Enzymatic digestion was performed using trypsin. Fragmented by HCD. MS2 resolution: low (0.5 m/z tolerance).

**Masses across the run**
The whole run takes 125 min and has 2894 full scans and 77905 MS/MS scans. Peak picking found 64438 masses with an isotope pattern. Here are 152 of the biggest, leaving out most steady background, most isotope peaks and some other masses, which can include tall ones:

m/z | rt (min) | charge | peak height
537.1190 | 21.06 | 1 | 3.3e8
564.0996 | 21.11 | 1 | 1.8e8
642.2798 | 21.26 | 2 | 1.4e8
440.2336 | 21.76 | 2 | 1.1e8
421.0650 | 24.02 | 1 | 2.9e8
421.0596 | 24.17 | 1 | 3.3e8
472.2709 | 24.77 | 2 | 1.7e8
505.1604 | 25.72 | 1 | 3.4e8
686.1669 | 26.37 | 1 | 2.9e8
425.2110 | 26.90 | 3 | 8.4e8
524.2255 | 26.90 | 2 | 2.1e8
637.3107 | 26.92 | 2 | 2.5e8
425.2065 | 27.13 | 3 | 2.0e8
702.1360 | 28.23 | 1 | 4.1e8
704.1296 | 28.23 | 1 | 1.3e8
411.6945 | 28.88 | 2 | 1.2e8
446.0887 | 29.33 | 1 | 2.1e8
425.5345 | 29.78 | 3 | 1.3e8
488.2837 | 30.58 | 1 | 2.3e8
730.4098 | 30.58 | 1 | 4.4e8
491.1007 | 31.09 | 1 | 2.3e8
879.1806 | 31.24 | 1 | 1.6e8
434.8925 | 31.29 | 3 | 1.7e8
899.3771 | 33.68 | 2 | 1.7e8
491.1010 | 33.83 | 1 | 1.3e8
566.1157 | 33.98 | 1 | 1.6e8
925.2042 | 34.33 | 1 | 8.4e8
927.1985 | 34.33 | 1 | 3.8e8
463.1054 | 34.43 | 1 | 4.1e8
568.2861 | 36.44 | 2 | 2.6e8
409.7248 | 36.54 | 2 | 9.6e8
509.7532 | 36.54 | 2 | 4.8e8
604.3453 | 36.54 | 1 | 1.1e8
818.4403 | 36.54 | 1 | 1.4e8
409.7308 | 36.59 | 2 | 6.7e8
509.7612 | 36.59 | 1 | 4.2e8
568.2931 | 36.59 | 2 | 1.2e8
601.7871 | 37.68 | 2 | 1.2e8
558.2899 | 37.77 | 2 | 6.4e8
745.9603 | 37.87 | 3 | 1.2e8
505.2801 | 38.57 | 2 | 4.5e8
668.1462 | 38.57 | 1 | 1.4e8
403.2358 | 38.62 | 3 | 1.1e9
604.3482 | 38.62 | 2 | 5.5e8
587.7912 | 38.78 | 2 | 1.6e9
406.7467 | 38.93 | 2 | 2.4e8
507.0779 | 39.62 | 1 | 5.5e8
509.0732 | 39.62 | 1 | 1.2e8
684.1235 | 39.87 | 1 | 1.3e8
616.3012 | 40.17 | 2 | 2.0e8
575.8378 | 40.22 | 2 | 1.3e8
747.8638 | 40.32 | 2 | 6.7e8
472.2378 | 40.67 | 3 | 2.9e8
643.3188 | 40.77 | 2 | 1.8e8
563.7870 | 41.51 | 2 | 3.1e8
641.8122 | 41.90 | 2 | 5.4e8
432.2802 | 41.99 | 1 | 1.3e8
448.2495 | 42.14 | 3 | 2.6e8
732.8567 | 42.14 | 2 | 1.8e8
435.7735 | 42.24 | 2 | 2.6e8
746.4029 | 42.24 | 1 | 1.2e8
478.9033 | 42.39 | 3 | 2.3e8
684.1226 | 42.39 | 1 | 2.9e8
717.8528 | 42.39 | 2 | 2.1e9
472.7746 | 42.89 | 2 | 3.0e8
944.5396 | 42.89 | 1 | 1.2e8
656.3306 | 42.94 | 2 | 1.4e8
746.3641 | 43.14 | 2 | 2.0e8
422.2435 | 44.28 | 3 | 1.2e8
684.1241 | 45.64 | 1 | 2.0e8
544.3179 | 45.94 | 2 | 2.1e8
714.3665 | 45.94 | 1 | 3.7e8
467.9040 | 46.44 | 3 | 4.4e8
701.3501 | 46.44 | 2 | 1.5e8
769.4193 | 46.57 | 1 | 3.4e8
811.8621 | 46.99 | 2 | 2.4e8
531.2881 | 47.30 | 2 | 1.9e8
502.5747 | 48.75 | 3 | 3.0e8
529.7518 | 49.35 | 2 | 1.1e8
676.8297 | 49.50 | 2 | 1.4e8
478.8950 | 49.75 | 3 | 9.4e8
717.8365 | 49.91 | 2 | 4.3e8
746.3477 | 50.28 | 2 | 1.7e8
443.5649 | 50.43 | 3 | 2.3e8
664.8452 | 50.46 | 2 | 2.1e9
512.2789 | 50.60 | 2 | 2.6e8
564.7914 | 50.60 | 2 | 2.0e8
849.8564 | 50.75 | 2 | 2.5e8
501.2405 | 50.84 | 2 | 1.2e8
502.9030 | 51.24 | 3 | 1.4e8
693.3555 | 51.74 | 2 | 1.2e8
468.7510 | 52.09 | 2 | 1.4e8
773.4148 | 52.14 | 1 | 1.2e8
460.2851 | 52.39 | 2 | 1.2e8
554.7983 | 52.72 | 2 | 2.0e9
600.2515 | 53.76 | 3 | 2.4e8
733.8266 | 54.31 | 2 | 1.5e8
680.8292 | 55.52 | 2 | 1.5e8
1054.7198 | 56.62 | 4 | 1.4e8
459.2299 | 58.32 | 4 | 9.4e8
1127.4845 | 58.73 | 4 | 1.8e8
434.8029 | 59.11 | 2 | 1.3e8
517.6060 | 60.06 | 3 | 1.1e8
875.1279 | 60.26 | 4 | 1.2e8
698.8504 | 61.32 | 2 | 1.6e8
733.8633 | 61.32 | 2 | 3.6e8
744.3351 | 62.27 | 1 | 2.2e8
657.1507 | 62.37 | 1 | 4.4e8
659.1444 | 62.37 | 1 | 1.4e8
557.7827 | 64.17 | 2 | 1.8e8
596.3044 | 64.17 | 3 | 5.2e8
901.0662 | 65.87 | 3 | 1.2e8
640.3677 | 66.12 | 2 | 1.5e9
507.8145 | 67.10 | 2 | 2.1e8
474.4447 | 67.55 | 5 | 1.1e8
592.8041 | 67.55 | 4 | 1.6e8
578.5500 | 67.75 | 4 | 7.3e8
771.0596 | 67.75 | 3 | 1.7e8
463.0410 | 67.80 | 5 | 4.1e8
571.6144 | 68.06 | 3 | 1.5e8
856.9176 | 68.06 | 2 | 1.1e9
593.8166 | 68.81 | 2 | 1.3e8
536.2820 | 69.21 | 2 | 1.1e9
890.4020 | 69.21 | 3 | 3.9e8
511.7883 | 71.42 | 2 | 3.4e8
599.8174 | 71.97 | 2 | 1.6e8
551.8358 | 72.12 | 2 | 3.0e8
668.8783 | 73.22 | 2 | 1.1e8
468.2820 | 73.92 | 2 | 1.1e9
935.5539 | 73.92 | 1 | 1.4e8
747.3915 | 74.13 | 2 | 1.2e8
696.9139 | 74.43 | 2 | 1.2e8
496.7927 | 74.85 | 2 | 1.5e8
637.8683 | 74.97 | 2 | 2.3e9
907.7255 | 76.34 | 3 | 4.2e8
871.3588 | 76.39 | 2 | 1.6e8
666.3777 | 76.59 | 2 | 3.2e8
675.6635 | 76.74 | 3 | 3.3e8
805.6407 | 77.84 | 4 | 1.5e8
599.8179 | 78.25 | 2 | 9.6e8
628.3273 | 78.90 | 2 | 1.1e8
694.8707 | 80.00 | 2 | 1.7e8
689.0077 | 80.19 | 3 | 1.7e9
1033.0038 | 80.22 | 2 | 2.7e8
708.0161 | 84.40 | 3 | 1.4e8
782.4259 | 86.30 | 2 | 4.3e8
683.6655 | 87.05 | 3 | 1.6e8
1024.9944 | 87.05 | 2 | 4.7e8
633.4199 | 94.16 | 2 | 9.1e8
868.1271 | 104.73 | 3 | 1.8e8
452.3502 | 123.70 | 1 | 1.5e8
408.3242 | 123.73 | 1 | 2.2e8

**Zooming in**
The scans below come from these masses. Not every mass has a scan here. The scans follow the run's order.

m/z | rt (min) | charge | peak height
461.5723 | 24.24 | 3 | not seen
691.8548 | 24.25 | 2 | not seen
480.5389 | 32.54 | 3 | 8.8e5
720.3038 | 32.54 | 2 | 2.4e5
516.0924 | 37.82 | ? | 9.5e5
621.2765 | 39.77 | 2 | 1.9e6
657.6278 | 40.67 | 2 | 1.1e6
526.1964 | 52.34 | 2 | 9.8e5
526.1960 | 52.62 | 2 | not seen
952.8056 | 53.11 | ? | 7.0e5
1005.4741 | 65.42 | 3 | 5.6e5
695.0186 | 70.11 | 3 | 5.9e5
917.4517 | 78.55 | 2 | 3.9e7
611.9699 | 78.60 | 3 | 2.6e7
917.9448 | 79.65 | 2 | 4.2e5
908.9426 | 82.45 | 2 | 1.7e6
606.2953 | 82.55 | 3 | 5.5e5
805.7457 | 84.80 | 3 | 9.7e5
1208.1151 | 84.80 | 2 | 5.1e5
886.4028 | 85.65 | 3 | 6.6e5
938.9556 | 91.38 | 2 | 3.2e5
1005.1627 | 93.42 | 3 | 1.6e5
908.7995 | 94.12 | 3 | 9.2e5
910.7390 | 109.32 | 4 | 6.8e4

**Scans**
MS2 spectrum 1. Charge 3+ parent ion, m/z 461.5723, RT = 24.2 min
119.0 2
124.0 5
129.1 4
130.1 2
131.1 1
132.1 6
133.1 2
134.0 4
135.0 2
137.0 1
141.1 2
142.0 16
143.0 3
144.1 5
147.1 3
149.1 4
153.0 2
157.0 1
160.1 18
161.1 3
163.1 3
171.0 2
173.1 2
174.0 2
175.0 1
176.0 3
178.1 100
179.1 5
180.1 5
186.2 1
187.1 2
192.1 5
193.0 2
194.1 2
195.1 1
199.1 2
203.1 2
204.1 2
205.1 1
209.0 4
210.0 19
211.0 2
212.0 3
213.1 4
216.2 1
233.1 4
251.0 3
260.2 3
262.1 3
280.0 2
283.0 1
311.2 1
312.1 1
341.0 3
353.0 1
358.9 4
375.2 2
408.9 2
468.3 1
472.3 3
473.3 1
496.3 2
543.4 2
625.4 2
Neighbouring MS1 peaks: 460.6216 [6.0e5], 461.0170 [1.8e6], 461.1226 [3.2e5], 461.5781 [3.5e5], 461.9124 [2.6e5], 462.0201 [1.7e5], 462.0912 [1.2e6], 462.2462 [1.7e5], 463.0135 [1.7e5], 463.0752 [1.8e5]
Likeliest peptide: [+57.0215]-RPQGETNAPDLK [very weak]
Annotated peaks:
y1 147.1
y2 260.2
y4 472.3
b4 496.3
b5 625.4

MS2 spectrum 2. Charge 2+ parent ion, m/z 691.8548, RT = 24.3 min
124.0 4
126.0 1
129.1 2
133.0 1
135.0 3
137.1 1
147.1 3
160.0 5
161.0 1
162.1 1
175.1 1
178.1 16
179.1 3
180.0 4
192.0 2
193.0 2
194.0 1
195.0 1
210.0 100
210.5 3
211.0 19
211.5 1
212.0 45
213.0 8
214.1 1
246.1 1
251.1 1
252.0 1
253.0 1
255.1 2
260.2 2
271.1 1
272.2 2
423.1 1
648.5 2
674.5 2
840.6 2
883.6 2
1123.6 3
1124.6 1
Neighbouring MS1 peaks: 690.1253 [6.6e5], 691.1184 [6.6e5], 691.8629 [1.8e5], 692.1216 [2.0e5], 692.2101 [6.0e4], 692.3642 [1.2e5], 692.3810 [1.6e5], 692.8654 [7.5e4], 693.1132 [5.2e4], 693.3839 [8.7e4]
Likeliest peptide: [+57.0215]-RPQGETNAPDLK [very weak]
Annotated peaks:
y1 147.1
y2 260.2
b10 1123.6
a8 883.6
b10 iso1 1124.6

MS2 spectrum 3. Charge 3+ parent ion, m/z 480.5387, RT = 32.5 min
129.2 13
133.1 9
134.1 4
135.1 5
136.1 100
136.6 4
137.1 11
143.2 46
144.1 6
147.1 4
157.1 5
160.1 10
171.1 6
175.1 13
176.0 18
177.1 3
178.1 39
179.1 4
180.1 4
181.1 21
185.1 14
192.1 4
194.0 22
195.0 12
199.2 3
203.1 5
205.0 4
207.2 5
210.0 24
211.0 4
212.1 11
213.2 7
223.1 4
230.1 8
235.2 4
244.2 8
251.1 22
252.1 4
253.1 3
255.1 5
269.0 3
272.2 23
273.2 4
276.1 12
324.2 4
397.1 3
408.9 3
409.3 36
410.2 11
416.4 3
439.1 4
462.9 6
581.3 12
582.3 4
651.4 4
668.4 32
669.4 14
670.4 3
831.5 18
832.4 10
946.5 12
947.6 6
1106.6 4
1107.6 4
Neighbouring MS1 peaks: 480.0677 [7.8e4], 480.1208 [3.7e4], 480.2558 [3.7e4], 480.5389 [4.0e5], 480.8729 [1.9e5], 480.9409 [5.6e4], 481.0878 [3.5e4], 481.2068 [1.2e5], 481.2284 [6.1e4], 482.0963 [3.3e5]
Likeliest peptide: GLYC[+57.0215]DYSGDHPR [very strong]
Annotated peaks:
y1 175.1
y2 272.2
y3 409.3
y5 581.3
y6 668.4
y7 831.5
y7^2 416.4
y8 946.5
y9 1106.6
b2 171.1
y6-NH3 651.4
a2 143.2
imm. Y 136.1
y3 iso1 410.2
y5 iso1 582.3
y6 iso1 669.4
y7 iso1 832.4
y8 iso1 947.6

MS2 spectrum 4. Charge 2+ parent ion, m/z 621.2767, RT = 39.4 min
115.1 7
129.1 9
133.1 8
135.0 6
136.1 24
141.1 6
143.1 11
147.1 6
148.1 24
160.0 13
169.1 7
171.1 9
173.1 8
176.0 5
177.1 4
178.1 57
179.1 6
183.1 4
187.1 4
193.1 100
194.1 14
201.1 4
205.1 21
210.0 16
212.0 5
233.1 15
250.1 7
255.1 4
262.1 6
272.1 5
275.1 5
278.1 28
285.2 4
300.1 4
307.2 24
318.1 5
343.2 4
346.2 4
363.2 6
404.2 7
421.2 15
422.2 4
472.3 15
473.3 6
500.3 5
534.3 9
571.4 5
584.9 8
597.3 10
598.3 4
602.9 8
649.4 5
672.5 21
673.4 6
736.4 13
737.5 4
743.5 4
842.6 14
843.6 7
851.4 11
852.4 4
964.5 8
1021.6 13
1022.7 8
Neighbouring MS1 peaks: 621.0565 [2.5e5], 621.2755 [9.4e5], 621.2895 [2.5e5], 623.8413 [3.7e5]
Likeliest peptide: unassigned

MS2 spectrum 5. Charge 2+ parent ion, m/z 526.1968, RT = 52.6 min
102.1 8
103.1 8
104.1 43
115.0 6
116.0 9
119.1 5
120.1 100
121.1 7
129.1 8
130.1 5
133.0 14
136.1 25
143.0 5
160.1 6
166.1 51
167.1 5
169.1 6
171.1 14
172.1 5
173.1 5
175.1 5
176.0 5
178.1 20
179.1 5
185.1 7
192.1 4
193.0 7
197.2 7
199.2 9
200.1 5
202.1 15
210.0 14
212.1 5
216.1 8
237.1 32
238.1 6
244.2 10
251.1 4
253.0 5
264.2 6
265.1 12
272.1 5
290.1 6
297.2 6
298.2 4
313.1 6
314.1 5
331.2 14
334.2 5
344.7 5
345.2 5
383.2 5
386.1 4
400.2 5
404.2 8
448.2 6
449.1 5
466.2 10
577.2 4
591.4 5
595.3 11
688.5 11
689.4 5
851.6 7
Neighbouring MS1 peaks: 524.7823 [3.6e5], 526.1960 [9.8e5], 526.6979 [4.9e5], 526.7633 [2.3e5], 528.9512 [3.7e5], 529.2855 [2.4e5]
Likeliest peptide: TYSNEC[+57.0215]MF [very strong]
Annotated peaks:
y1 166.1
y2 297.2
b2 265.1
b4 466.2
b5 595.3
b3-H2O 334.2
b4-H2O 448.2
b5-H2O 577.2
a2 237.1
imm. M 104.1
imm. F 120.1
imm. Y 136.1

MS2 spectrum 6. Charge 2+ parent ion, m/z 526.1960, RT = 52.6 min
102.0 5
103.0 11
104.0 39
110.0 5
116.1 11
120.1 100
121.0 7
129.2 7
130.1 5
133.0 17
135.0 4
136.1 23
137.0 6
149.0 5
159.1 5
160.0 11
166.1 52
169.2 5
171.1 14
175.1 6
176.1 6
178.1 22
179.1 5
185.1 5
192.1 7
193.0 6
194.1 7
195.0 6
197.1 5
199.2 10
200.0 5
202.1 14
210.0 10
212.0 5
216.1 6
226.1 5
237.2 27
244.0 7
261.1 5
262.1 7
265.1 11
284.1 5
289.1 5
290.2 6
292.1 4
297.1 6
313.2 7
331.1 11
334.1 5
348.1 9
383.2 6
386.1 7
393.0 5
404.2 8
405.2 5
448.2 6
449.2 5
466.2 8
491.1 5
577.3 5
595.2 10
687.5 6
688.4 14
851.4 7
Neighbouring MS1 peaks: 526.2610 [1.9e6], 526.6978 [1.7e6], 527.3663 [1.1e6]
The same precursor as scan 5 and at about the same time. Recurring here: scan 5's b2, b4, b5, y1 and y2.
Likeliest peptide: TYSNEC[+57.0215]MF [very strong]
Annotated peaks:
y1 166.1
y2 297.1
b2 265.1
b4 466.2
b5 595.2
b3-H2O 334.1
b4-H2O 448.2
b5-H2O 577.3
a2 237.2
imm. M 104.0
imm. F 120.1
imm. Y 136.1

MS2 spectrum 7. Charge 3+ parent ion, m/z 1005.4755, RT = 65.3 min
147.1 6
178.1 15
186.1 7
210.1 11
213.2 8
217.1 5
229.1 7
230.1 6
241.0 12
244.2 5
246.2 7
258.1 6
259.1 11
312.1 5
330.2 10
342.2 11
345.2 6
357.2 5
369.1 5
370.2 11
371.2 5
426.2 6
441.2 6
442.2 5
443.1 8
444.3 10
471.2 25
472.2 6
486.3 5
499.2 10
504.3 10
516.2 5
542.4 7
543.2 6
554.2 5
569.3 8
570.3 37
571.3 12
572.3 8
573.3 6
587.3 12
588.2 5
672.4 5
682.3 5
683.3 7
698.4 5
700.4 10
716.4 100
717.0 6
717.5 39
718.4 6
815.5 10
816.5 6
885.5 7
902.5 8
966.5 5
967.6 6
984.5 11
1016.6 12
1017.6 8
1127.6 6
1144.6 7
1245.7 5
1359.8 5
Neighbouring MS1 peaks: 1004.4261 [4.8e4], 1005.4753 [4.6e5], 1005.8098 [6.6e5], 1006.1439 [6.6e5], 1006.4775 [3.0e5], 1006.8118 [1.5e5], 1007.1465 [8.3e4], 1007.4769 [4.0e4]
Likeliest peptide: QEEEALGQVTDQVEVNTQNSVPDEEVK [very strong]
Annotated peaks:
y1 147.1
y2 246.2
y4 504.3
y6 716.4
y7 815.5
y8 902.5
y9 1016.6
y10 1144.6
y11 1245.7
y12 1359.8
b2 258.1
b4 516.2
b5 587.3
b6 700.4
b9 984.5
y2-NH3 229.1
y4-H2O 486.3
y6-H2O 698.4
y10-NH3 1127.6
b2-NH3 241.0
b3-H2O 369.1
b3-NH3 370.2
b4-NH3 499.2
b5-H2O 569.3
b5-NH3 570.3
b6-H2O 682.3
b6-NH3 683.3
b9-H2O 966.5
a6 672.4
b5-NH3 iso1 571.3
b5 iso1 588.2
y7 iso1 816.5
y9 iso1 1017.6

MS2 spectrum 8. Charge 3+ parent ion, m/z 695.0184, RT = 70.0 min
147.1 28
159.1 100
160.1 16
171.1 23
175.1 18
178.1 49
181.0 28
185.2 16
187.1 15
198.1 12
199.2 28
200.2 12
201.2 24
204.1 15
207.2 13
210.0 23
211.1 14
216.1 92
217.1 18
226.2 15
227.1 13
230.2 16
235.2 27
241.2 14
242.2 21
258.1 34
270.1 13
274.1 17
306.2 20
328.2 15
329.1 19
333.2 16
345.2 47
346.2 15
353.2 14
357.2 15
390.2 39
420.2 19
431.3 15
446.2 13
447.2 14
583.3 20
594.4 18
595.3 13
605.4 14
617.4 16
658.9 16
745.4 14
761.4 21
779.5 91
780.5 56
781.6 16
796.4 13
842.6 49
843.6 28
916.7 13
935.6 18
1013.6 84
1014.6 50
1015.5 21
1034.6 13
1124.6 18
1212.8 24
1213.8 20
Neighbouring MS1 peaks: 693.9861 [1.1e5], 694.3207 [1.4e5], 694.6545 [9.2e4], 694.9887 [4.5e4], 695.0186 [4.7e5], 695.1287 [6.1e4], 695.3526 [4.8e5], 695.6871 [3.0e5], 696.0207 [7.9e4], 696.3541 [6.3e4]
Likeliest peptide: SQEVGIAWAQPHPVYSWK [very strong]
Annotated peaks:
y1 147.1
y2 333.2
y3 420.2
y4 583.3
y6 779.5
y6^2 390.2
y7 916.7
y8 1013.6
y10 1212.8
b2 216.1
b3 345.2
y9-NH3 1124.6
b2-H2O 198.1
b3-NH3 328.2
imm. W 159.1
y6 iso1 780.5
y8 iso1 1014.6
y10 iso1 1213.8

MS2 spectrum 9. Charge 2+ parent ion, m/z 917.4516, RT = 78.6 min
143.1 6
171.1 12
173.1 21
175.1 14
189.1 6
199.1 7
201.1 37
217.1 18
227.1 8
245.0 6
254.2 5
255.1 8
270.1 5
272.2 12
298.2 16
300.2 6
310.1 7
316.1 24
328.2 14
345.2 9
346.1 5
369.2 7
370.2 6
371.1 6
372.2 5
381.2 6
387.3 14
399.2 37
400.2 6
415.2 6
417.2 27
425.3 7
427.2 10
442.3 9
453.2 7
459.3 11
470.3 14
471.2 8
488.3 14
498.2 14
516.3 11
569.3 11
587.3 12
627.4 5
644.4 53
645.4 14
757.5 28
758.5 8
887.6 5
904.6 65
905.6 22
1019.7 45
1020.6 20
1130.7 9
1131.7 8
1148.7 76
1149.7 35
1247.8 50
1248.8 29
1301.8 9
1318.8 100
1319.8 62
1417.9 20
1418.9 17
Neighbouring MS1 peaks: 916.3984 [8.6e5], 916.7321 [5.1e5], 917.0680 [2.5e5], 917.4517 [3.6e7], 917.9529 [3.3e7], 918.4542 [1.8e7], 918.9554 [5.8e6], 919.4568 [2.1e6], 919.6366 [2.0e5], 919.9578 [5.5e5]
Likeliest peptide: AEDTVAVEDFLGQNGLR [very strong]
Annotated peaks:
y1 175.1
y3 345.2
y4 459.3
y6 644.4
y7 757.5
y8 904.6
y9 1019.7
y10 1148.7
y11 1247.8
y12 1318.8
y13 1417.9
b2 201.1
b3 316.1
b4 417.2
b5 516.3
b6 587.3
y4-NH3 442.3
y6-NH3 627.4
y8-NH3 887.6
y10-H2O 1130.7
y12-NH3 1301.8
b3-H2O 298.2
b4-H2O 399.2
b5-H2O 498.2
b6-H2O 569.3
a2 173.1
a5 488.3
y6 iso1 645.4
y7 iso1 758.5
y8 iso1 905.6
y9 iso1 1020.6
y10 iso1 1149.7
y11 iso1 1248.8
y12 iso1 1319.8
y13 iso1 1418.9

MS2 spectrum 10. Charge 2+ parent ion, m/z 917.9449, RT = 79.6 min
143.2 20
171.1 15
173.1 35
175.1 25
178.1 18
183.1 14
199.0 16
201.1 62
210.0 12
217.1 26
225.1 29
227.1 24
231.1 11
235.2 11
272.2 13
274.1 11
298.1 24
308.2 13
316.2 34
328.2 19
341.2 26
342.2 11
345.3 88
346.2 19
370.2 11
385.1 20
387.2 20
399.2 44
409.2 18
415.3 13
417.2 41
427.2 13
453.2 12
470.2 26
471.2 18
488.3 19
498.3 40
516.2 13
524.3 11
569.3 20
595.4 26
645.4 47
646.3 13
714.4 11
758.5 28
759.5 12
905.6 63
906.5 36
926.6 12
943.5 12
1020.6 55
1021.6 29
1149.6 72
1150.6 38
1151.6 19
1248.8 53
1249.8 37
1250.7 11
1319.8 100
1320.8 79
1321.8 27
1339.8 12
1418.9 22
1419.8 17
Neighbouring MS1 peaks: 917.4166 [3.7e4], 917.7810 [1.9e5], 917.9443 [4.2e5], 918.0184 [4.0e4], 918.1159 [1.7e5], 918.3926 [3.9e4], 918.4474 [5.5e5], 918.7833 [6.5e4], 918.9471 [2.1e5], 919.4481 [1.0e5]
Relative to scan 9, the neutral mass is about 0.99 Da heavier. Recurring here: that scan's b2, b3, b4, b5, y1 and y3.
Likeliest peptide: AEDTVAVEDFLGQN[+0.9840]GLR [strong]
Annotated peaks:
y1 175.1
y3 345.3
y6 645.4
y7 758.5
y8 905.6
y8^2 453.2
y9 1020.6
y10 1149.6
y11 1248.8
y12 1319.8
y13 1418.9
b2 201.1
b3 316.2
b4 417.2
b5 516.2
b2-H2O 183.1
b3-H2O 298.1
b4-H2O 399.2
b5-H2O 498.3
b6-H2O 569.3
a2 173.1
a5 488.3
y6 iso1 646.3
y7 iso1 759.5
y8 iso1 906.5
y9 iso1 1021.6
y10 iso1 1150.6
y11 iso1 1249.8
y12 iso1 1320.8
y13 iso1 1419.8

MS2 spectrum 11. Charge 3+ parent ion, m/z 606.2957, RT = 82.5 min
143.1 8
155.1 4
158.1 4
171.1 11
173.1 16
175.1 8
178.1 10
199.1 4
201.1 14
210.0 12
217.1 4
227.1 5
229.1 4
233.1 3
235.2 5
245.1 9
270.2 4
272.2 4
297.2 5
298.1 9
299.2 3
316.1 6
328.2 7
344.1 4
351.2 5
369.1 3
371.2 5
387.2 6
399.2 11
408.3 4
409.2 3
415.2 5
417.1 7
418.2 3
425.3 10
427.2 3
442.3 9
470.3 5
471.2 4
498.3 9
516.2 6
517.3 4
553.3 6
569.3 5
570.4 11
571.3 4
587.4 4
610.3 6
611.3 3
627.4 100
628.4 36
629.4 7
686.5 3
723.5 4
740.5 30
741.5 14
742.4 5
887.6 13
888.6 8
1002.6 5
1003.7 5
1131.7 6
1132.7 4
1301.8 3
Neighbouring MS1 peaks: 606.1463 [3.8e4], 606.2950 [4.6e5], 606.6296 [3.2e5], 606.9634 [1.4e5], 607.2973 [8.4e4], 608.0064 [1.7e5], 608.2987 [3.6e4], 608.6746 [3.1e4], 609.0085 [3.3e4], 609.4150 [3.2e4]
Against scan 9, this peptide measures about 17.02 Da lighter. Recurring here: scan 9's b2, b3, b4, b5, b6 and y1. Moved by the same mass: that scan's y4 to 442.3, y6 to 627.4, y7 to 740.5, y8 to 887.6, y9 to 1002.6.
Likeliest peptide: AEDTVAVEDFLGQN[-17.0265]GLR [moderate]
Annotated peaks:
y1 175.1
y4 442.3
y5 570.4
y6 627.4
y7 740.5
y8 887.6
y9 1002.6
y10 1131.7
y12 1301.8
b2 201.1
b3 316.1
b4 417.1
b5 516.2
b6 587.4
b7 686.5
b8^2 408.3
y2-H2O 270.2
y3-NH3 328.2
y4-NH3 425.3
y5-NH3 553.3
y6-NH3 610.3
y7-NH3 723.5
b3-H2O 298.1
b5-H2O 498.3
b6-H2O 569.3
a2 or y3^2 173.1
b4-H2O or b8-H2O^2 399.2
y5 iso1 571.3
y6-NH3 iso1 611.3
y6 iso1 628.4
y7 iso1 741.5
y8 iso1 888.6
y10 iso1 1132.7

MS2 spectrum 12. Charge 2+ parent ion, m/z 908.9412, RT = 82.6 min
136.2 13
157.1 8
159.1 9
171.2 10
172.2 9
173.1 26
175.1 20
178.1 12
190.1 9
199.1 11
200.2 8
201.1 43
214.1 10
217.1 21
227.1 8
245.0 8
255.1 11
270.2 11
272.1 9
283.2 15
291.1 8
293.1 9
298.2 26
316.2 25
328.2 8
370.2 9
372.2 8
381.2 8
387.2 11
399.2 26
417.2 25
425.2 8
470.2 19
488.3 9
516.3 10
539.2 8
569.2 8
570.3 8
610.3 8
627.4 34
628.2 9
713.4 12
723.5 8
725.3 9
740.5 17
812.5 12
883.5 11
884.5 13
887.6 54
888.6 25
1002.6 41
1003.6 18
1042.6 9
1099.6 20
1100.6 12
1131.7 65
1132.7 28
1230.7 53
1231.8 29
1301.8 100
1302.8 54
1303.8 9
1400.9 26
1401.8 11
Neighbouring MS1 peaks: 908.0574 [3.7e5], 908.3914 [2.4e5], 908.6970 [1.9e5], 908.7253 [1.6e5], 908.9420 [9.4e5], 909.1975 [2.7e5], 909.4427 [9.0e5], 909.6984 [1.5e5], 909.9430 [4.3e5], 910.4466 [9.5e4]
Against scan 9, the neutral mass is about 17.02 Da lighter. The peaks in common include scan 9's b2, b3, b4, b5 and y1. Moved by the same mass: scan 9's y6 to 627.4, y7 to 740.5, y8 to 887.6, y9 to 1002.6, y10 to 1131.7.
Likeliest peptide: AEDTVAVEDFLGQN[-17.0265]GLR [weak]; else AEDTVAVEDFLGQ[-17.0265]NGLR [very weak]
The fragments leave the site open.
Annotated peaks (best match):
y1 175.1
y6 627.4
y7 740.5
y8 887.6
y9 1002.6
y10 1131.7
y11 1230.7
y12 1301.8
y13 1400.9
b2 201.1
b3 316.2
b4 417.2
b5 516.3
y1-H2O 157.1
y2-H2O 270.2
y3-NH3 328.2
y4-NH3 425.2
y6-NH3 610.3
y7-NH3 723.5
b3-H2O 298.2
b4-H2O 399.2
b6-H2O 569.2
a2 173.1
a5 488.3
y6 iso1 628.2
y8 iso1 888.6
y9 iso1 1003.6
y10 iso1 1132.7
y11 iso1 1231.8
y12 iso1 1302.8
y13 iso1 1401.8

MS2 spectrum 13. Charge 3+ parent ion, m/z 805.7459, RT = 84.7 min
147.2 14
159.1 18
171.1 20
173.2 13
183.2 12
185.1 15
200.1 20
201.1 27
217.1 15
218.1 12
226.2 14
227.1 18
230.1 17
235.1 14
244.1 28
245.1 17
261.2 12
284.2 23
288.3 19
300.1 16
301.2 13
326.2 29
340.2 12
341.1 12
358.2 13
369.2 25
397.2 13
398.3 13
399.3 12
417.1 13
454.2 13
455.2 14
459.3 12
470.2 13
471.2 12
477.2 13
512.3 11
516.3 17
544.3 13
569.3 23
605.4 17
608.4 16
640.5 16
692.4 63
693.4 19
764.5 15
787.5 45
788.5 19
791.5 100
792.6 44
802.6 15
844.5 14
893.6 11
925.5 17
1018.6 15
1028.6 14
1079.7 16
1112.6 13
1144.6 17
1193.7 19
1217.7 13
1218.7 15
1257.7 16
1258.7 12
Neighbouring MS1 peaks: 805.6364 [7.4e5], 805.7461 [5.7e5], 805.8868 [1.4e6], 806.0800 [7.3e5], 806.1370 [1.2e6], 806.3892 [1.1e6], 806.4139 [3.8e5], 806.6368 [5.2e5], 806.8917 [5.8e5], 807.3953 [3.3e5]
Likeliest peptide: GAASLSEIDVPLDENIVSSTEIR [strong]
Annotated peaks:
y2 288.3
y5 605.4
y6 692.4
y7 791.5
y9 1018.6
b3 200.1
b9 844.5
b10-H2O 925.5
a6 459.3
y6 iso1 693.4
y7 iso1 792.6

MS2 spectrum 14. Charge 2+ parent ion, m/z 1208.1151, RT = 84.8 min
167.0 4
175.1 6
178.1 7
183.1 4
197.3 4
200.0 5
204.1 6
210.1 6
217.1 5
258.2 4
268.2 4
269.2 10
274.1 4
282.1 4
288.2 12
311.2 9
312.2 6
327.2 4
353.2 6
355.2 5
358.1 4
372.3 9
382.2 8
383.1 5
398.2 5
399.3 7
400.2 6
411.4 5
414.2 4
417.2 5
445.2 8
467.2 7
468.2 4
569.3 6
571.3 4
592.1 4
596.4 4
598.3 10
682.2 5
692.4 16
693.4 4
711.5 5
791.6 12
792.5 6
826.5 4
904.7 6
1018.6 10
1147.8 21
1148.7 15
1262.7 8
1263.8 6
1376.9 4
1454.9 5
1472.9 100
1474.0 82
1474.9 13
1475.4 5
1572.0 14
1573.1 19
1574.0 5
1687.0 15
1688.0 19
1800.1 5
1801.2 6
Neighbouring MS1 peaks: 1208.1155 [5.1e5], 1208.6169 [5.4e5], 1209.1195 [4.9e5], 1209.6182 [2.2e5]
Same neutral mass as scan 13, in a different charge state and at about the same time. Recurring here: that scan's b3, y2, y6, y7 and y9.
Likeliest peptide: GAASLSEIDVPLDENIVSSTEIR [very strong]
Annotated peaks:
y1 175.1
y2 288.2
y3 417.2
y6 692.4
y7 791.6
y8 904.7
y9 1018.6
y10 1147.8
y11 1262.7
y13 1472.9
y14 1572.0
y15 1687.0
y16 1800.1
b3 200.0
y3-H2O 399.3
y13-H2O 1454.9
b4-H2O 269.2
b5-H2O 382.2
b7-H2O 598.3
b8-H2O 711.5
b9-H2O 826.5
a5 372.3
y6 iso1 693.4
y7 iso1 792.5
y10 iso1 1148.7
y11 iso1 1263.8
y13 iso1 1474.0
y15 iso1 1688.0
y16 iso1 1801.2

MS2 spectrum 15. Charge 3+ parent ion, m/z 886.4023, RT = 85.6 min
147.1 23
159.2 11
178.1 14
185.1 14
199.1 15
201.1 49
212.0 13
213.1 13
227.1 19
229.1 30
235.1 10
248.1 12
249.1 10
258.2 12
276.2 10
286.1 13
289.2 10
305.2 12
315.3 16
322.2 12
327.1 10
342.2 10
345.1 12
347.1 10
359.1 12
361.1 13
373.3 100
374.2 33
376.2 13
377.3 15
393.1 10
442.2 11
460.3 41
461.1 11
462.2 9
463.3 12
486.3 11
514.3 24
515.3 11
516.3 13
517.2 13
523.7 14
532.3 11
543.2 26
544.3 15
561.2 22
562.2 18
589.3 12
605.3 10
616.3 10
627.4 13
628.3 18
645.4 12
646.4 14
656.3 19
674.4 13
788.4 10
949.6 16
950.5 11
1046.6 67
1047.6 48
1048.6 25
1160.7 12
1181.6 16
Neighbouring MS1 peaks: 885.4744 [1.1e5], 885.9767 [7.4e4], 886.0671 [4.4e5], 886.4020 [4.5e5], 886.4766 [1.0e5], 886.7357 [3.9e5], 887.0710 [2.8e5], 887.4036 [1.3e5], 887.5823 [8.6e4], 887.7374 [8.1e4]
Likeliest peptide: DIFSC[+57.0215]LVSGC[+57.0215]QTELPSC[+57.0215]DTIPEK as its M+1 isotope [strong]
Annotated peaks:
y1 147.1
y2 276.2
y3 373.3
y4 486.3
y8 949.6
y9 1046.6
b2 229.1
b3 376.2
b4 463.3
y2-H2O 258.2
b5-H2O 605.3
a2 201.1
y3 iso1 374.2
y8 iso1 950.5
y9 iso1 1047.6

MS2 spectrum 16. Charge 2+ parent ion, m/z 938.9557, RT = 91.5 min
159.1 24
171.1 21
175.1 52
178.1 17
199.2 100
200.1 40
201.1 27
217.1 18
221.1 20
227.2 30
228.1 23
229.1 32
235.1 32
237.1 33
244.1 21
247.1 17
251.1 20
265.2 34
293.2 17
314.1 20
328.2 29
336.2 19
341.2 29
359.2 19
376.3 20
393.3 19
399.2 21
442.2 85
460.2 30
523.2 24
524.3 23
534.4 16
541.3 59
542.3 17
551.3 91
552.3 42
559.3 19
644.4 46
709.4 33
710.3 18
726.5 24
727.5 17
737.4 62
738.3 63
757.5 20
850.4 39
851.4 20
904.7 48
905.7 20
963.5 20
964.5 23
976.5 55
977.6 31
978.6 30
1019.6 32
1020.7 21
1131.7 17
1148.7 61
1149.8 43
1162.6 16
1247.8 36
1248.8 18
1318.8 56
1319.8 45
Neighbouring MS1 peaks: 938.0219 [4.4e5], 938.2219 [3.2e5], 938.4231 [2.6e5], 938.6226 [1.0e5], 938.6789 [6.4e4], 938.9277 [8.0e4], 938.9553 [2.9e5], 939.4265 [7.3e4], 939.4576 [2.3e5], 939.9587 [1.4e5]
Against scan 9, the neutral mass is about 43.01 Da heavier. Shared peaks include that scan's y1, y6, y7, y8, y9, y10, y11 and y12. Moved by the same mass: scan 9's b2 to 244.1, b3 to 359.2, b4 to 460.2, b5 to 559.3.
Likeliest peptide: [+43.0058]-AEDTVAVEDFLGQNGLR [moderate]
Annotated peaks:
y1 175.1
y6 644.4
y7 757.5
y8 904.7
y9 1019.6
y10 1148.7
y11 1247.8
y12 1318.8
y13^2 709.4
b2 244.1
b3 359.2
b4 460.2
b5 559.3
y3-NH3 328.2
y10-NH3 1131.7
b3-H2O 341.2
b5-H2O 541.3
b5-H2O iso1 542.3
y8 iso1 905.7
y9 iso1 1020.7
y10 iso1 1149.8
y11 iso1 1248.8
y12 iso1 1319.8

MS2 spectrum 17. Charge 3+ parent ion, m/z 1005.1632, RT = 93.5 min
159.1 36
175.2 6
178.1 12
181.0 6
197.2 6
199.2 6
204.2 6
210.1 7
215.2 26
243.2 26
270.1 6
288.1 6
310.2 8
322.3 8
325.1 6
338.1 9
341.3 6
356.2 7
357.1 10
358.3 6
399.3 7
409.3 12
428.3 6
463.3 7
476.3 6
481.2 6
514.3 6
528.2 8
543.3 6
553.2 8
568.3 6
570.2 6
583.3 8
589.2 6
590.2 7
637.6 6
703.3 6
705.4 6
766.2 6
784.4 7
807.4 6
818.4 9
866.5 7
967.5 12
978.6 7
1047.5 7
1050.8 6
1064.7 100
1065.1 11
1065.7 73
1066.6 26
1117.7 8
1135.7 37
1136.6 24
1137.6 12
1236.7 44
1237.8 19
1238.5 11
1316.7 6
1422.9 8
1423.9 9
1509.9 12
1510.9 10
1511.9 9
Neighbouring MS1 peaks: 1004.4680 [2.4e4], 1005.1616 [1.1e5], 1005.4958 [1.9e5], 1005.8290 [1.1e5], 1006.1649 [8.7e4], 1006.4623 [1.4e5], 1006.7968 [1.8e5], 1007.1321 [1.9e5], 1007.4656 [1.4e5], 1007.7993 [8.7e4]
Likeliest peptide: EIIFSDITENAATVSWTAPTTQVESFR [very strong]
Annotated peaks:
y1 175.2
y2 322.3
y3 409.3
y7 866.5
y8 967.5
y9 1064.7
y10 1135.7
y11 1236.7
y12 1422.9
y13 1509.9
b2 243.2
b6 705.4
b7 818.4
y10-H2O 1117.7
a2 215.2
imm. W 159.1
y10 iso1 1136.6
y11 iso1 1237.8
y12 iso1 1423.9
y13 iso1 1510.9

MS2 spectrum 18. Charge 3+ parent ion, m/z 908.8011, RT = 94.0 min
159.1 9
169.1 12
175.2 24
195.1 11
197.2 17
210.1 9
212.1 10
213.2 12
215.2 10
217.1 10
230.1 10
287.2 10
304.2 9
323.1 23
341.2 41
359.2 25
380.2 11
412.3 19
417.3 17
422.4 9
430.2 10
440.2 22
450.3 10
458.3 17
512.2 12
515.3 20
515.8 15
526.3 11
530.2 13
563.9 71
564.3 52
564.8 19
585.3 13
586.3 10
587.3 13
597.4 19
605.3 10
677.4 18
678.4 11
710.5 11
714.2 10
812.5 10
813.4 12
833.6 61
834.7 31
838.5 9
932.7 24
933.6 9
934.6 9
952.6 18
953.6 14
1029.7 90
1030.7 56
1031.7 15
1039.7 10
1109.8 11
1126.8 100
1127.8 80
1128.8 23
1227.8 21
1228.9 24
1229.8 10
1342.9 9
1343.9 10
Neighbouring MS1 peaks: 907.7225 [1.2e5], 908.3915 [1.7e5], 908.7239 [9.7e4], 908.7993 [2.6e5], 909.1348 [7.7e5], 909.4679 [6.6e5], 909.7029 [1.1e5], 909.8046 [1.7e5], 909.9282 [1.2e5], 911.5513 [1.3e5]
Likeliest peptide: ETQVFYSITGQGADTPPVGVFIIER [very strong]
Annotated peaks:
y1 175.2
y2 304.2
y3 417.3
y5 677.4
y7 833.6
y8 932.7
y9 1029.7
y10 1126.8
y11 1227.8
y12 1342.9
b3 359.2
b4 458.3
y2-NH3 287.2
b2-H2O 213.2
b3-H2O 341.2
b4-H2O 440.2
b5-H2O 587.3
b7-NH3 838.5
y10^2 or b10^2 563.9
y7 iso1 834.7
y8 iso1 933.6
y9 iso1 1030.7
y10 iso1 1127.8

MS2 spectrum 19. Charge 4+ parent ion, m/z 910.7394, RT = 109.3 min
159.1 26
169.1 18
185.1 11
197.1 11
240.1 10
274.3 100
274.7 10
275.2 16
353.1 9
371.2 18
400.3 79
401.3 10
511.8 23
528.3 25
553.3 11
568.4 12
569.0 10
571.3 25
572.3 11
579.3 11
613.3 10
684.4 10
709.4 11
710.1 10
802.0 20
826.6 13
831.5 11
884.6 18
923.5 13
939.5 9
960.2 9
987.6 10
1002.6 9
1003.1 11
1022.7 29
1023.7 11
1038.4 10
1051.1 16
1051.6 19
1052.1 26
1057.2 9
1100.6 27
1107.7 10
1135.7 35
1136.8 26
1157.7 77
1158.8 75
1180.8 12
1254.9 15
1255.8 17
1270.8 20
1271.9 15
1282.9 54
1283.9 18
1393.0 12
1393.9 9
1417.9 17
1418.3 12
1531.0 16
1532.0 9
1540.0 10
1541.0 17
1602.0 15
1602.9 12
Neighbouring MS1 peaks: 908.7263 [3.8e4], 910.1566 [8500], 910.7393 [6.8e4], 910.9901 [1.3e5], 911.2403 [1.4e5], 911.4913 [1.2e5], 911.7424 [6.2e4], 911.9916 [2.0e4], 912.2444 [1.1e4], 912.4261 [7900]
Likeliest peptide: GSLPVVNLRDEVLFPSWEALFLGSEGWLKPGAR [strong]
Annotated peaks:
y4 400.3
y5 528.3
y8 884.6
y10 1100.6
y11 1157.7
y11^2 579.3
y12 1270.8
y13 1417.9
y13^2 709.4
y14 1531.0
y15 1602.0
y18^2 1002.6
y19^2 1051.1
b6 553.3
b10 1051.6
b11 1180.8
b13 1393.0
b14 1540.0
b3-H2O 240.1
imm. W 159.1
y4 iso1 401.3
y12 iso1 1271.9
b13 iso1 1393.9
y14 iso1 1532.0
y15 iso1 1602.9

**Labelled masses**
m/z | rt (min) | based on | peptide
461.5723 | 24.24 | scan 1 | [+57.0215]-RPQGETNAPDLK (only a guess)
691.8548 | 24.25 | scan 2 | [+57.0215]-RPQGETNAPDLK (only a guess)
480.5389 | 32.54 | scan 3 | GLYC[+57.0215]DYSGDHPR
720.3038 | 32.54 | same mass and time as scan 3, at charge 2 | GLYC[+57.0215]DYSGDHPR
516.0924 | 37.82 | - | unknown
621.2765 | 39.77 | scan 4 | unknown
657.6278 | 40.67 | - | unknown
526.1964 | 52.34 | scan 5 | TYSNEC[+57.0215]MF
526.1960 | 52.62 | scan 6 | TYSNEC[+57.0215]MF
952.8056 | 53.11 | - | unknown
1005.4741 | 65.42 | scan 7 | QEEEALGQVTDQVEVNTQNSVPDEEVK
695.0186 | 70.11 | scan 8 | SQEVGIAWAQPHPVYSWK
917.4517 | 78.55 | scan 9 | AEDTVAVEDFLGQNGLR
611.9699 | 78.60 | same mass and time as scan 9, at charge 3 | AEDTVAVEDFLGQNGLR
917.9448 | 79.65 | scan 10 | AEDTVAVEDFLGQN[+0.9840]GLR
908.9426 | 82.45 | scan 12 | AEDTVAVEDFLGQN[-17.0265]GLR (uncertain)
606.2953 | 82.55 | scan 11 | AEDTVAVEDFLGQN[-17.0265]GLR (uncertain)
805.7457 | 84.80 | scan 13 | GAASLSEIDVPLDENIVSSTEIR
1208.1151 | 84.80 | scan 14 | GAASLSEIDVPLDENIVSSTEIR
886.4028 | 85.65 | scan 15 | DIFSC[+57.0215]LVSGC[+57.0215]QTELPSC[+57.0215]DTIPEK as its M+1 isotope
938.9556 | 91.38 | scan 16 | [+43.0058]-AEDTVAVEDFLGQNGLR (uncertain)
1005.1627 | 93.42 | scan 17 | EIIFSDITENAATVSWTAPTTQVESFR
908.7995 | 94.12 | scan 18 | ETQVFYSITGQGADTPPVGVFIIER
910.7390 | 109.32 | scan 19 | GSLPVVNLRDEVLFPSWEALFLGSEGWLKPGAR